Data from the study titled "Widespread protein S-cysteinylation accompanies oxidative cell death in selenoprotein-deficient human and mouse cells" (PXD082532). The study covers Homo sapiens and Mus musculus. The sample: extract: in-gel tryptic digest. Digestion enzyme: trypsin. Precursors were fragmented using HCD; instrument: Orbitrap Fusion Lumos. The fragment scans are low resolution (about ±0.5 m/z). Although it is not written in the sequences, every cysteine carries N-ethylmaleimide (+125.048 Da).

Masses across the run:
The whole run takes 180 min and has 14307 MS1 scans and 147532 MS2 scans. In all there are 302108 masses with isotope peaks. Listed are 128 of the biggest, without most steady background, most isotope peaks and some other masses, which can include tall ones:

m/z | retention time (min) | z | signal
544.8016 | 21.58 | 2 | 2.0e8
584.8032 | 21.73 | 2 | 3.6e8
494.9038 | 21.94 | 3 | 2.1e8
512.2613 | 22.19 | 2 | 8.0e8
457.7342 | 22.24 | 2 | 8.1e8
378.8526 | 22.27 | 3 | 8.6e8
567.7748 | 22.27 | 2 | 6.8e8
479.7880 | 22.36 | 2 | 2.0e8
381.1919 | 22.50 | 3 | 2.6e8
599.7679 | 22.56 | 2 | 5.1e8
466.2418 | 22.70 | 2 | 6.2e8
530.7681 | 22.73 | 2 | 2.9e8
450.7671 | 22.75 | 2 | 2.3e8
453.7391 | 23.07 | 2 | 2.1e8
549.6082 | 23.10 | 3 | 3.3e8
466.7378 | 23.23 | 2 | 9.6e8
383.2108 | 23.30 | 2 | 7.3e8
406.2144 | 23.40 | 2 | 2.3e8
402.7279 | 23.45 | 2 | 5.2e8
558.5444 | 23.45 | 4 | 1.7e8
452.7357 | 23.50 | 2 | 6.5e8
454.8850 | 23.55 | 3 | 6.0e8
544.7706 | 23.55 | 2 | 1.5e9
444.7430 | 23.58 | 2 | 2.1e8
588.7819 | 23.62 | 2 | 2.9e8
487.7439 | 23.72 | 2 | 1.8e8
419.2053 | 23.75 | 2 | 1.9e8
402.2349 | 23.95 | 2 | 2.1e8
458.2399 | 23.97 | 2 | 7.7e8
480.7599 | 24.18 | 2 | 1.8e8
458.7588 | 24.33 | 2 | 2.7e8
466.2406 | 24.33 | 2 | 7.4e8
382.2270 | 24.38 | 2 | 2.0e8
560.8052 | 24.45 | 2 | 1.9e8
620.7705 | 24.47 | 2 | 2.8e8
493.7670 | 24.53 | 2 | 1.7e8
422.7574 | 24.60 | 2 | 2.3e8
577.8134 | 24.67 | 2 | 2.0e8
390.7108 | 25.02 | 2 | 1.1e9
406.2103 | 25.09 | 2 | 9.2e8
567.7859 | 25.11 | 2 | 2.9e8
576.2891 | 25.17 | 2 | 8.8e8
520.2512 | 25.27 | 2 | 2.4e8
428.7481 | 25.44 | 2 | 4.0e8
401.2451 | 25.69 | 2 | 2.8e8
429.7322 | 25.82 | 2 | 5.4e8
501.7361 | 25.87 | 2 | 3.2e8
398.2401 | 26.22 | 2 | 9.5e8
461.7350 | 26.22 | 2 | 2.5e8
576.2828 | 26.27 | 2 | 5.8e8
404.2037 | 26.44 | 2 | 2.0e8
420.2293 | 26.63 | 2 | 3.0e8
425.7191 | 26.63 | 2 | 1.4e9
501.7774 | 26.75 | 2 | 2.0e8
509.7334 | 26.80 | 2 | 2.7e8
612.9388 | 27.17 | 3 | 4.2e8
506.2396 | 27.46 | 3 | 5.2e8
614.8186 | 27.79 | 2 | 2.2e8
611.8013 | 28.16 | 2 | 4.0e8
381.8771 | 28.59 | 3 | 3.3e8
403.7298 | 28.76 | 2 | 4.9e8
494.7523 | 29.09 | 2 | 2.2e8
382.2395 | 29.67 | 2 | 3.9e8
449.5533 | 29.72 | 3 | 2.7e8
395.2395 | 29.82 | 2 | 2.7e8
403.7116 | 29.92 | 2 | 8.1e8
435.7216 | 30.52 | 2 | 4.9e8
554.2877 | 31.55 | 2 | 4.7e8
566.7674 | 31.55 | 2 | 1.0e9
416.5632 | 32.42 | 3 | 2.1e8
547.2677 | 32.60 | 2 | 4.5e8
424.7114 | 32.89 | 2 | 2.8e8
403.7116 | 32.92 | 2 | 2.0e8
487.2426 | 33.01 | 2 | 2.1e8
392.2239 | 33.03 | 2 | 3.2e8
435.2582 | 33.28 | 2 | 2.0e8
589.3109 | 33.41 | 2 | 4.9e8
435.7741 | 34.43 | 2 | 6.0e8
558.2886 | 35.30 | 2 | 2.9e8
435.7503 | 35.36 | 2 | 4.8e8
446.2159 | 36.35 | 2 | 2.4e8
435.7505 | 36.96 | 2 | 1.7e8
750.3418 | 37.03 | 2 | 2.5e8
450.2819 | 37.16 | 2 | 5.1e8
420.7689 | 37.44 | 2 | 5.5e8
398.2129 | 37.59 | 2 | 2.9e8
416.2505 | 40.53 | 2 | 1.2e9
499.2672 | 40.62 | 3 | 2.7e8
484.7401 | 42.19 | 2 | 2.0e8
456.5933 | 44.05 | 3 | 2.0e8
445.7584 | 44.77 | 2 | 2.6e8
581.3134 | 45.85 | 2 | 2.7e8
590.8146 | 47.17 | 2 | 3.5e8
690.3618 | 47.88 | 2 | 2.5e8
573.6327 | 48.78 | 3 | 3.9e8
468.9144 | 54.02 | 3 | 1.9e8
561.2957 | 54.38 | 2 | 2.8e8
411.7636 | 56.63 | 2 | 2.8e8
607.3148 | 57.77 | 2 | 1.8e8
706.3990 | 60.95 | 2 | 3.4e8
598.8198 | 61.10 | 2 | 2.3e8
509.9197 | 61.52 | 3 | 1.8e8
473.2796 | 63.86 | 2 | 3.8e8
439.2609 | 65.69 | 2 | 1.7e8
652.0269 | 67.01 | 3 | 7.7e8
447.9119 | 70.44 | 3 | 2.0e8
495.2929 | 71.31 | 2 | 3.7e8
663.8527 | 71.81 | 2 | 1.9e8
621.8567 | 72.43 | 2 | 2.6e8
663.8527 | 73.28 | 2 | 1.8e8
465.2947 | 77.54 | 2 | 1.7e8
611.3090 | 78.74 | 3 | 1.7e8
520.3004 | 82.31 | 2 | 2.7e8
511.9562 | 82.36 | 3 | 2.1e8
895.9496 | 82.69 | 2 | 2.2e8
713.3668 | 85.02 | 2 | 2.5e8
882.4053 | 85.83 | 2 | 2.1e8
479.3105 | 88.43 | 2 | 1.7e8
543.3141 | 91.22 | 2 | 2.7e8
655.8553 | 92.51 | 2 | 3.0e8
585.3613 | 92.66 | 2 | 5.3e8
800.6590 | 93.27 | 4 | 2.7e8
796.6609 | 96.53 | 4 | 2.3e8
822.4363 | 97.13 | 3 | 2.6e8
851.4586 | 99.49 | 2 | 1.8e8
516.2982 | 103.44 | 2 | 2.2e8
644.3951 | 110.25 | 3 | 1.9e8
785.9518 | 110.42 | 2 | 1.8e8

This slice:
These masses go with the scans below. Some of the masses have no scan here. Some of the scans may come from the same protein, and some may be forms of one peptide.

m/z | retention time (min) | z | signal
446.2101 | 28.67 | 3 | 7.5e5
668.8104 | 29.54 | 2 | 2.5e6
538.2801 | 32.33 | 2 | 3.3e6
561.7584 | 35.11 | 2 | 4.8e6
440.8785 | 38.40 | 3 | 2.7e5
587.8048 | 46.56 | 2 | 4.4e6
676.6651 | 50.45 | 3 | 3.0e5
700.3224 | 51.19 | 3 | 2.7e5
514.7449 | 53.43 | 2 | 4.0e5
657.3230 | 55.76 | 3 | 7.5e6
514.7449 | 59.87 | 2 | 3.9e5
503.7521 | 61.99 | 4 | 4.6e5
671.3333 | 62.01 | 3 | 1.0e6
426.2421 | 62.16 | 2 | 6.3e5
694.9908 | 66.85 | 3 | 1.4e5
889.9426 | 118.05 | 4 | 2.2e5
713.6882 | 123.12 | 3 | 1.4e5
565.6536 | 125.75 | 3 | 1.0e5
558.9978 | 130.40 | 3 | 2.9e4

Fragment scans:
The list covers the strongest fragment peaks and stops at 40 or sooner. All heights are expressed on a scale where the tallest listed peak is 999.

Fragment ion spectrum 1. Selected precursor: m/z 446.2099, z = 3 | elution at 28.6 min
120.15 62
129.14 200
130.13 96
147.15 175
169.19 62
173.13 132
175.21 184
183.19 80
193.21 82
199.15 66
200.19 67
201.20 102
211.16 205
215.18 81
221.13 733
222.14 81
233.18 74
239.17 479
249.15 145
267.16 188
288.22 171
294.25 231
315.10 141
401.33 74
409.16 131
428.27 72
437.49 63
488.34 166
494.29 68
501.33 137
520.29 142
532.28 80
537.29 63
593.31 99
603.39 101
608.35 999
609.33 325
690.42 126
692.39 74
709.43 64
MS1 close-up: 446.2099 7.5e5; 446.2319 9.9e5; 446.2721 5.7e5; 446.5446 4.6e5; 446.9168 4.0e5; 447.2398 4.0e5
Putative IDs:
  (+42.01)-RM(+15.99)GESDDSILR (uncertain)
Protein: Small ribosomal subunit protein eS21 (RPS21, P63220, Homo sapiens), if the peptide is right
Peak identities: {"y1": 175.21, "b1": 199.15, "y3++": 201.20, "y2": 288.22, "y3": 401.33, "y4": 488.34, "b4": 532.28, "y5": 603.39}

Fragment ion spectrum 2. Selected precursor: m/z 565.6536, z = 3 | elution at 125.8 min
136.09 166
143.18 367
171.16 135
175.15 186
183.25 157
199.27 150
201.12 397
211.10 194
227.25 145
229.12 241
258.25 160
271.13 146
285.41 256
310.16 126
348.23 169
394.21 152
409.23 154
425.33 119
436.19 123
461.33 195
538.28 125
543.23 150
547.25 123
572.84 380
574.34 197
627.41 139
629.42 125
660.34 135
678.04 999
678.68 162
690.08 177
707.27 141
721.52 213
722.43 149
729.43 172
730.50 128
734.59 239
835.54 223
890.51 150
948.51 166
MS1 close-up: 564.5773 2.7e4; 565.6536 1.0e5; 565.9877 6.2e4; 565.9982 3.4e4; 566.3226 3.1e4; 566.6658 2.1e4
Putative IDs:
  GINTFTLLNFLINSK (secure)
Protein: Protein downstream neighbor of Son (DONSON, Q9NYP3, Homo sapiens)
Peak identities: {"a2": 143.18, "b2": 171.16, "y3": 348.23, "y4": 461.33, "y10-H2O++": 572.84, "y5": 574.34, "y6": 721.52, "b7-H2O": 729.43, "y7": 835.54, "y8": 948.51}

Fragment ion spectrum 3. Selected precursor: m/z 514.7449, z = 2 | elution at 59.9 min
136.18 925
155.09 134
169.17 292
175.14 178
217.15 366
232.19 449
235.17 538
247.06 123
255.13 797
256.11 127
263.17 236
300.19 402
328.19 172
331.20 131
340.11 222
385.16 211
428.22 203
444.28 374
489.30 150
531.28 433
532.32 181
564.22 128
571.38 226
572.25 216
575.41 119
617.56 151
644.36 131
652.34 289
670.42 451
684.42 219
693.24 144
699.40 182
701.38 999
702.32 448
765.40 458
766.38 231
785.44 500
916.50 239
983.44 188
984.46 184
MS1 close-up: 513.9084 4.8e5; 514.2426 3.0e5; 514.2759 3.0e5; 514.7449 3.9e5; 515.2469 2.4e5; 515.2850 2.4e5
Putative IDs:
  CVGLSPDGR (secure)
Protein: Periodic tryptophan protein 2 homolog (PWP2, Q15269, Homo sapiens)
Peak identities: {"y1": 175.14, "y2": 232.19, "a2": 300.19, "b2": 328.19, "b3": 385.16, "y4": 444.28, "y5": 531.28, "y5 13C": 532.32, "y6": 644.36, "y7-NH3": 684.42, "y7": 701.38, "y7 13C": 702.32}

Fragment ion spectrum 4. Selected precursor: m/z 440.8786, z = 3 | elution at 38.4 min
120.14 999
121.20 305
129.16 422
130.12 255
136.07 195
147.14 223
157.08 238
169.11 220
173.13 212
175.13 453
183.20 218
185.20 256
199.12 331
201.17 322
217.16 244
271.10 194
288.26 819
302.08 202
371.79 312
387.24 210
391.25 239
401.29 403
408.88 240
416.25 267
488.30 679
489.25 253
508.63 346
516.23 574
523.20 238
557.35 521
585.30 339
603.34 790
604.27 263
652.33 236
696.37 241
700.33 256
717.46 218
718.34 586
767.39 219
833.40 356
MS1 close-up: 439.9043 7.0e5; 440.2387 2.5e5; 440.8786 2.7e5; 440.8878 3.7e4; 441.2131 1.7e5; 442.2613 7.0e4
Putative IDs:
  (+42.01)-RMGESDDSILR (probable)
Protein: Small ribosomal subunit protein eS21 (RPS21, P63220, Homo sapiens)
Peak identities: {"y1-H2O": 157.08, "y1": 175.13, "b1": 199.12, "y3++": 201.17, "y2-NH3": 271.10, "y2": 288.26, "b3": 387.24, "y3": 401.29, "y4": 488.30, "y4 13C": 489.25, "b4": 516.23, "y5": 603.34, "y5 13C": 604.27, "y6-H2O or b6-H2O": 700.33, "y6 or b6": 718.34, "b7": 833.40}

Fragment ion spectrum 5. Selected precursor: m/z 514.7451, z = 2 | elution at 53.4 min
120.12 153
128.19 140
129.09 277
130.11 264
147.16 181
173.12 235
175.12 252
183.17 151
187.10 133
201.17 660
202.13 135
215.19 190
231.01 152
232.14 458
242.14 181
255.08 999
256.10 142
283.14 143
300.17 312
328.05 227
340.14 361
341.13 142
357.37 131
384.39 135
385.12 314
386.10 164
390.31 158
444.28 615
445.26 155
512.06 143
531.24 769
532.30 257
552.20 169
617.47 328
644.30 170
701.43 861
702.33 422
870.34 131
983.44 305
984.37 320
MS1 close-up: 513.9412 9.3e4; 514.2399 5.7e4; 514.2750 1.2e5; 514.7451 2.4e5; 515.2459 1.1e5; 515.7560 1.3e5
The same precursor as scan 3, but 6 min earlier. The peaks in common include scan 3's b2, b3, y1, y2, y4, y5, y6 and y7.
Putative IDs:
  CVGLSPDGR (secure)
Protein: Periodic tryptophan protein 2 homolog (PWP2, Q15269, Homo sapiens)
Peak identities: {"y1": 175.12, "a1": 201.17, "y2-NH3": 215.19, "y2": 232.14, "a2": 300.17, "b2": 328.05, "b3": 385.12, "y4": 444.28, "y4 13C": 445.26, "y5": 531.24, "y5 13C": 532.30, "y6": 644.30, "y7": 701.43, "y7 13C": 702.33}

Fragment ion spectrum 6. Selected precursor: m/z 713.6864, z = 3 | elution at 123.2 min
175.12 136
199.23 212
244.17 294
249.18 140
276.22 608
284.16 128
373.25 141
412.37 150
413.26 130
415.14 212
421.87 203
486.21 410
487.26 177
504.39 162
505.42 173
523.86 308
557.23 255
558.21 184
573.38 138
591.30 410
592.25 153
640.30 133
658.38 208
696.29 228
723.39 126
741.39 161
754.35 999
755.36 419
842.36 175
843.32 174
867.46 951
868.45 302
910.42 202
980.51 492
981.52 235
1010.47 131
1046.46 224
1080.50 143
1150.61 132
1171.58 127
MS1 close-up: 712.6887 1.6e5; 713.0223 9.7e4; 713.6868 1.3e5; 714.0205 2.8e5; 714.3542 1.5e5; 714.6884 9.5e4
Putative IDs:
  CWAATTTEGLLIYSLDTR (secure)
Protein: Periodic tryptophan protein 2 homolog (PWP2, Q15269, Homo sapiens)
Peak identities: {"y1": 175.12, "y2": 276.22, "y3-H2O": 373.25, "b2": 415.14, "b3": 486.21, "y4": 504.39, "b9++": 523.86, "b4": 557.23, "y5-H2O": 573.38, "y5": 591.30, "y5 13C": 592.25, "b5-H2O or y11++": 640.30, "b5": 658.38, "y13++ or b6-H2O": 741.39, "y6": 754.35, "y6 13C": 755.36, "b7-H2O": 842.36, "y7": 867.46, "y7 13C": 868.45, "y8": 980.51, "y8 13C": 981.52, "b9": 1046.46, "y10": 1150.61}

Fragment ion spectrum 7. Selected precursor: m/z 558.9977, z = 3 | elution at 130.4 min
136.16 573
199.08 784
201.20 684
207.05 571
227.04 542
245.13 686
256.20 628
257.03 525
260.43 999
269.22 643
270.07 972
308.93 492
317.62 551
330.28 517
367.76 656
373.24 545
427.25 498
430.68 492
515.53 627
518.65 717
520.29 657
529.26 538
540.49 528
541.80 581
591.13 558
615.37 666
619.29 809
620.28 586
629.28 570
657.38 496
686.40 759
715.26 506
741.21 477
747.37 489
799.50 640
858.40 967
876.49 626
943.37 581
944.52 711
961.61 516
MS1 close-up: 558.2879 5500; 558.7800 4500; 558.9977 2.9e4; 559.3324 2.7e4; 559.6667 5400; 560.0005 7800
Putative IDs:
  (+26.02)-DGALHVIGSLAEILLK (probable)
Protein: Importin-8 (IPO8, O15397, Homo sapiens)
Peak identities: {"b2": 199.08, "b3": 270.07, "y3": 373.24, "b5": 520.29, "y10++": 529.26, "y5": 615.37, "b6": 619.29, "y6": 686.40, "y7": 799.50, "b9": 876.49}

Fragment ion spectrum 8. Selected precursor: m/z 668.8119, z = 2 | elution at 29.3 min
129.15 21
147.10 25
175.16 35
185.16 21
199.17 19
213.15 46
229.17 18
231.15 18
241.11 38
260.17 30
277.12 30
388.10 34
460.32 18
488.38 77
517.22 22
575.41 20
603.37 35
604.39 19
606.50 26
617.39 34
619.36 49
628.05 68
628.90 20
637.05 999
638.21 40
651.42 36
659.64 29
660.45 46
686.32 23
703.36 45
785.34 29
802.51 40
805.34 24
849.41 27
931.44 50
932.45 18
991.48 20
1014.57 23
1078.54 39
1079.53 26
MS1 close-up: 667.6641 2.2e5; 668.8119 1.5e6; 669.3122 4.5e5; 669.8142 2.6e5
Putative IDs:
  (+42.01)-RM(+15.99)GESDDSILR (uncertain)
Protein: Small ribosomal subunit protein eS21 (RPS21, P63220, Homo sapiens), if the peptide is right
Peak identities: {"y1": 175.16, "b1": 199.17, "y4": 488.38, "y5": 603.37, "b5": 619.36, "b7": 849.41, "y9": 991.48}

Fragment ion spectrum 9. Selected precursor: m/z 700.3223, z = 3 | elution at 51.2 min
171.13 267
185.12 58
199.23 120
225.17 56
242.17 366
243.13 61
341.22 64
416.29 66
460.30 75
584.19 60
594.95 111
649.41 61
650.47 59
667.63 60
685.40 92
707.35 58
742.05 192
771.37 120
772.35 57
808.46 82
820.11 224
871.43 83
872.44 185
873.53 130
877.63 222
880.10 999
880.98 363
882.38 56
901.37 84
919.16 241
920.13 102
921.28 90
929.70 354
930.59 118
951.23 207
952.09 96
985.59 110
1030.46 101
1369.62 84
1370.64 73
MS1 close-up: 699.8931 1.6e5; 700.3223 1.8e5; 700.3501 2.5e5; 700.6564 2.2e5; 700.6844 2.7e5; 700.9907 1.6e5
Putative IDs:
  VVM(+15.99)DGVISDHECQELQR (secure)
Protein: Prolyl 3-hydroxylase 1 (P3H1, Q32P28, Homo sapiens)
Peak identities: {"a2": 171.13, "b2": 199.23, "y3": 416.29, "y8++": 584.19, "y16+++": 667.63, "y10++": 685.40, "y11++": 742.05, "y13++": 820.11, "y14++": 877.63, "y6": 901.37, "y15++": 951.23, "y7": 1030.46, "y10": 1369.62, "y10 13C": 1370.64}

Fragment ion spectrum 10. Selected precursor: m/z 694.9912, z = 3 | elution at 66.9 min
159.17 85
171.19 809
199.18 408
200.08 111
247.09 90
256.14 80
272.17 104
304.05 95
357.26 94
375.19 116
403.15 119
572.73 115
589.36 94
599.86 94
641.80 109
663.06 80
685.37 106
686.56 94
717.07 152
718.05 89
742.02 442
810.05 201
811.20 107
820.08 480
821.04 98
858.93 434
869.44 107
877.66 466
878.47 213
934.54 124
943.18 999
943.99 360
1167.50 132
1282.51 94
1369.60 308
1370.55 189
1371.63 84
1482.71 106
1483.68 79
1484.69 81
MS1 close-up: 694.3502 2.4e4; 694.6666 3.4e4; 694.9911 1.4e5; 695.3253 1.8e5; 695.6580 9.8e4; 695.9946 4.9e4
Compared with scan 9, the neutral mass is about 15.99 Da lighter. Recurring here: scan 9's b2, y10, y10++, y11++, y13++ and y14++. Moved by the same mass, divided by the ion's charge: scan 9's y15++ to 943.18.
Putative IDs:
  VVMDGVISDHECQELQR (probable)
Protein: Prolyl 3-hydroxylase 1 (P3H1, Q32P28, Homo sapiens)
Peak identities: {"a2": 171.19, "b2": 199.18, "y9++": 641.80, "y10++": 685.37, "y11++": 742.02, "y13++": 820.08, "y14++": 877.66, "y15++": 943.18, "y8": 1167.50, "y9": 1282.51, "y10": 1369.60, "y10 13C": 1370.55, "y11": 1482.71, "y11 13C": 1483.68}

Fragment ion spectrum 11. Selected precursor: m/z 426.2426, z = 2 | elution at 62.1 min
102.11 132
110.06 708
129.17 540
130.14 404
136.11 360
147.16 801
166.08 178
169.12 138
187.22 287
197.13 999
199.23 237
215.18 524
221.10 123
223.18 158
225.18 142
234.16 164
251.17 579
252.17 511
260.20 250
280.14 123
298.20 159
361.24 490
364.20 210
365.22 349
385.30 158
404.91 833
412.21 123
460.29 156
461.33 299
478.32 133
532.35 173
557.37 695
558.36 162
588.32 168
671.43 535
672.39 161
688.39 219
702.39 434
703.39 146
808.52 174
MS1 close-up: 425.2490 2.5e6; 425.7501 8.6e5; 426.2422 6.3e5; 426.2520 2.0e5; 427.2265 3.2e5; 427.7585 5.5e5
Putative IDs: none found

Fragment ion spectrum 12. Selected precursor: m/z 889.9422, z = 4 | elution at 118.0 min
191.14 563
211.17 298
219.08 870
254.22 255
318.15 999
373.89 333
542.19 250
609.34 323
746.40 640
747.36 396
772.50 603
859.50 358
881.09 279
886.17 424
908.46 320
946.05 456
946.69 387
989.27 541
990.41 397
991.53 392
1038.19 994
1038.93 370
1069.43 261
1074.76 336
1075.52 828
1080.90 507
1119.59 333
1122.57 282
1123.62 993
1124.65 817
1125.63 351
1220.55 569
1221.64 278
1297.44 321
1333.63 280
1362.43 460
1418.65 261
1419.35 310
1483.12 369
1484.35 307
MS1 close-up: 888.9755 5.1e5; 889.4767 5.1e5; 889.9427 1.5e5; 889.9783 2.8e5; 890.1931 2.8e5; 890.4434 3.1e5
Putative IDs:
  M(+15.99)AVQFELEDLNLRPDPEPLLTEMIHEAAYR (secure)
Protein: Mitochondrial-processing peptidase subunit alpha (PMPCA, Q10713, Homo sapiens)
Peak identities: {"a2": 191.14, "b2": 219.08, "b3": 318.15, "y6++": 373.89, "y5": 609.34, "y6": 746.40, "y6 13C": 747.36, "y13++": 772.50, "y7": 859.50, "y23+++": 908.46, "y24+++": 946.05, "y26+++": 1038.19, "y18++": 1069.43, "y27+++": 1080.90, "y9": 1119.59, "b29-H2O+++ or b29-NH3+++": 1122.57, "y10": 1220.55, "y10 13C": 1221.64, "y22++": 1297.44, "y11": 1333.63, "y24++": 1418.65, "y25++": 1483.12}

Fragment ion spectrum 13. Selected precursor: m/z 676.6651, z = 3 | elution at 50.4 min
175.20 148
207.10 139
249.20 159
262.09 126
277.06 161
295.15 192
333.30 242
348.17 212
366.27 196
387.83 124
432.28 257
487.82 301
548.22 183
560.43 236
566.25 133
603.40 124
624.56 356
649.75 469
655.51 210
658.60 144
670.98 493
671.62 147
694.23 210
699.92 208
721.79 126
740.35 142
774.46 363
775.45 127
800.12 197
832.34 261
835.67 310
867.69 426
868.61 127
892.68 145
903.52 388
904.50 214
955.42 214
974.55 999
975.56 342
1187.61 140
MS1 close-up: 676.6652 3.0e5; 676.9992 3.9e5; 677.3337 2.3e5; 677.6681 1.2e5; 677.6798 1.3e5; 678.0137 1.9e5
Putative IDs:
  (+42.01)-DHASIQM(+15.99)NVAEVDKVTGR (favoured)
Protein: Small ribosomal subunit protein eS21 (RPS21, P63220, Homo sapiens), if the peptide is right
Peak identities: {"y1": 175.20, "b2-H2O": 277.06, "b2": 295.15, "y3": 333.30, "b3": 366.27, "y7++": 387.83, "y4": 432.28, "y9++": 487.82, "b5-H2O": 548.22, "y5": 560.43, "b5": 566.25, "y17+++": 624.56, "precursor-H2O+++": 670.98, "b6": 694.23, "y7": 774.46, "y7 13C": 775.45, "y15++": 832.34, "y16++": 867.69, "y8": 903.52, "y8 13C": 904.50, "b8": 955.42, "y9": 974.55, "y9 13C": 975.56, "y11": 1187.61}

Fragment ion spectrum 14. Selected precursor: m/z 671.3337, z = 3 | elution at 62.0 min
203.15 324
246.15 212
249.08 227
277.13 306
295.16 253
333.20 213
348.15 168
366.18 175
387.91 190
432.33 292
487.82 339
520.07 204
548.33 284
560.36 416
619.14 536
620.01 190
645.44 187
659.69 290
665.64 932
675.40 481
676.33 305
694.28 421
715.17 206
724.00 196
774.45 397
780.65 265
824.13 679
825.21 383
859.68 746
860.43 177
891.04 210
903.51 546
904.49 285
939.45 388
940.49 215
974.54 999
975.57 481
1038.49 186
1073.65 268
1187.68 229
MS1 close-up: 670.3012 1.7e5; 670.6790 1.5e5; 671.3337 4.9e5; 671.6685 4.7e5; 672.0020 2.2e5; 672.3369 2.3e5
Putative IDs:
  (+42.01)-DHASIQMNVAEVDKVTGR (probable)
Protein: Small ribosomal subunit protein eS21 (RPS21, P63220, Homo sapiens)
Peak identities: {"b2-H2O": 277.13, "b2": 295.16, "y3": 333.20, "b3-H2O or b6++": 348.15, "b3": 366.18, "y7++": 387.91, "y4": 432.33, "y9++": 487.82, "b9++": 520.07, "b5-H2O": 548.33, "y5": 560.36, "y17+++": 619.14, "y12++": 659.69, "precursor-H2O+++": 665.64, "y6": 675.40, "b6": 694.28, "y13++": 724.00, "y7": 774.45, "y14++": 780.65, "y15++": 824.13, "y16++": 859.68, "b16++": 891.04, "y8": 903.51, "y8 13C": 904.49, "b8": 939.45, "b8 13C": 940.49, "y9": 974.54, "y9 13C": 975.57, "b9": 1038.49, "y10": 1073.65, "y11": 1187.68}

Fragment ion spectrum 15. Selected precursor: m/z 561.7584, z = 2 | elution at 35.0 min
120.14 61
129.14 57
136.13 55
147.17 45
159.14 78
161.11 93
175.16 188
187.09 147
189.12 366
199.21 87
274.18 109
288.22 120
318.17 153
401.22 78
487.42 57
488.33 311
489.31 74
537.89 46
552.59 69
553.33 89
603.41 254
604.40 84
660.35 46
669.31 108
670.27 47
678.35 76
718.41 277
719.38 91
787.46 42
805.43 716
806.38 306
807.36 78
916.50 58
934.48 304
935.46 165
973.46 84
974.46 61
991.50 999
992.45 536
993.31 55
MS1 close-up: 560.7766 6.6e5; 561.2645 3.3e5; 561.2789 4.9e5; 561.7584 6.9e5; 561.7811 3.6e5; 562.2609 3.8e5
Relative to scan 4, the neutral mass is about 198.11 Da lighter. Shared peaks include scan 4's y1, y2, y3, y4 and y5. Moved by the same mass: that scan's b3 to 189.12 (b2 here), b4 to 318.17 (b3 here).
Putative IDs:
  MGESDDSILR (secure)
Protein: Small ribosomal subunit protein eS21 (RPS21, P63220, Homo sapiens)
Peak identities: {"a2": 161.11, "y1": 175.16, "b2": 189.12, "y2": 288.22, "b3": 318.17, "y3": 401.22, "y9-H2O++": 487.42, "y4": 488.33, "y4 13C": 489.31, "y5": 603.41, "y5 13C": 604.40, "y6": 718.41, "y6 13C": 719.38, "y7-H2O": 787.46, "y7": 805.43, "y7 13C": 806.38, "y8-H2O": 916.50, "y8": 934.48, "y8 13C": 935.46, "y9-H2O": 973.46, "y9": 991.50, "y9 13C": 992.45}

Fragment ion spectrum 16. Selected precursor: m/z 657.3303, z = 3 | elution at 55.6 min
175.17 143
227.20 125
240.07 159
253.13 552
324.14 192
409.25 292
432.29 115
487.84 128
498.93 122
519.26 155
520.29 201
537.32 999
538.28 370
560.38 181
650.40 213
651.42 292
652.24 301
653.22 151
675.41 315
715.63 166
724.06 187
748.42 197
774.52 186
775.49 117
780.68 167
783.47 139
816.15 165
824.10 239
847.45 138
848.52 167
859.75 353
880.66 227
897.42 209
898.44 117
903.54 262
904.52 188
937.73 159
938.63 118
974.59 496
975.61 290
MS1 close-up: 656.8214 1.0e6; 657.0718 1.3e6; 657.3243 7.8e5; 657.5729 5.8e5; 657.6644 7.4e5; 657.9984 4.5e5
Against scan 14, the neutral mass is about 42.01 Da lighter. Recurring here: that scan's y7, y8, y9, y9++, y13++, y14++, y15++ and y16++. Shifted by that mass, divided by the ion's charge: that scan's b2 to 253.13, b3 to 324.14, b6 to 652.24, b8 to 897.42, b9++ to 498.93.
Putative IDs:
  DHASIQMNVAEVDKVTGR (secure)
Protein: Small ribosomal subunit protein eS21 (RPS21, P63220, Homo sapiens)
Peak identities: {"y1": 175.17, "b2": 253.13, "b3": 324.14, "y4": 432.29, "y9++": 487.84, "b9++": 498.93, "y10++": 537.32, "y5": 560.38, "b6": 652.24, "b6 13C": 653.22, "y6": 675.41, "y13++": 724.06, "y7": 774.52, "y7 13C": 775.49, "y14++": 780.68, "b7": 783.47, "y15++": 824.10, "y16++": 859.75, "b8": 897.42, "y8": 903.54, "y8 13C": 904.52, "y9": 974.59, "y9 13C": 975.61}

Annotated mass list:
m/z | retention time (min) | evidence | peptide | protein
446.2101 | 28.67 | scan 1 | (+42.01)-RM(+15.99)GESDDSILR (only a guess) | RPS21, if the peptide is right
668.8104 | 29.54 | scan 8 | (+42.01)-RM(+15.99)GESDDSILR (only a guess) | RPS21, if the peptide is right
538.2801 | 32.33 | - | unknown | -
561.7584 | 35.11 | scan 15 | MGESDDSILR | RPS21
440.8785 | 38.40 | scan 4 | (+42.01)-RMGESDDSILR | RPS21
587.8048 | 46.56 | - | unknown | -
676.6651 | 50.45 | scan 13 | (+42.01)-DHASIQM(+15.99)NVAEVDKVTGR (uncertain) | RPS21, if the peptide is right
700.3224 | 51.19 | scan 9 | VVM(+15.99)DGVISDHECQELQR | P3H1
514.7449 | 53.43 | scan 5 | CVGLSPDGR | PWP2
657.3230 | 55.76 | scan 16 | DHASIQMNVAEVDKVTGR | RPS21
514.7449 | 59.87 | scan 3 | CVGLSPDGR | PWP2
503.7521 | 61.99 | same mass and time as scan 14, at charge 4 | (+42.01)-DHASIQMNVAEVDKVTGR | RPS21
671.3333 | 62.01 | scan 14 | (+42.01)-DHASIQMNVAEVDKVTGR | RPS21
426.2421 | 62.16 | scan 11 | unknown | -
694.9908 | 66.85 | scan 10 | VVMDGVISDHECQELQR | P3H1
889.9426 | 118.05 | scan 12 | M(+15.99)AVQFELEDLNLRPDPEPLLTEMIHEAAYR | PMPCA
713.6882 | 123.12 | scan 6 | CWAATTTEGLLIYSLDTR | PWP2
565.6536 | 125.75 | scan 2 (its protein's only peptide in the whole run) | GINTFTLLNFLINSK | DONSON (rests on one peptide)
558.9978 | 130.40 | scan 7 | (+26.02)-DGALHVIGSLAEILLK | IPO8

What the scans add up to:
- Scans 3, 5 and 6: 2 peptides of Periodic tryptophan protein 2 homolog (PWP2, Q15269, Homo sapiens). These scans cover residues 60-68 and 716-733 of its 919 residues.
- Scans 4, 14, 15 and 16: 3 peptides of Small ribosomal subunit protein eS21 (RPS21, P63220, Homo sapiens). These scans cover residues 28-45 and 61-71 of its 83 residues. Scans 1, 8 and 13 may belong here too.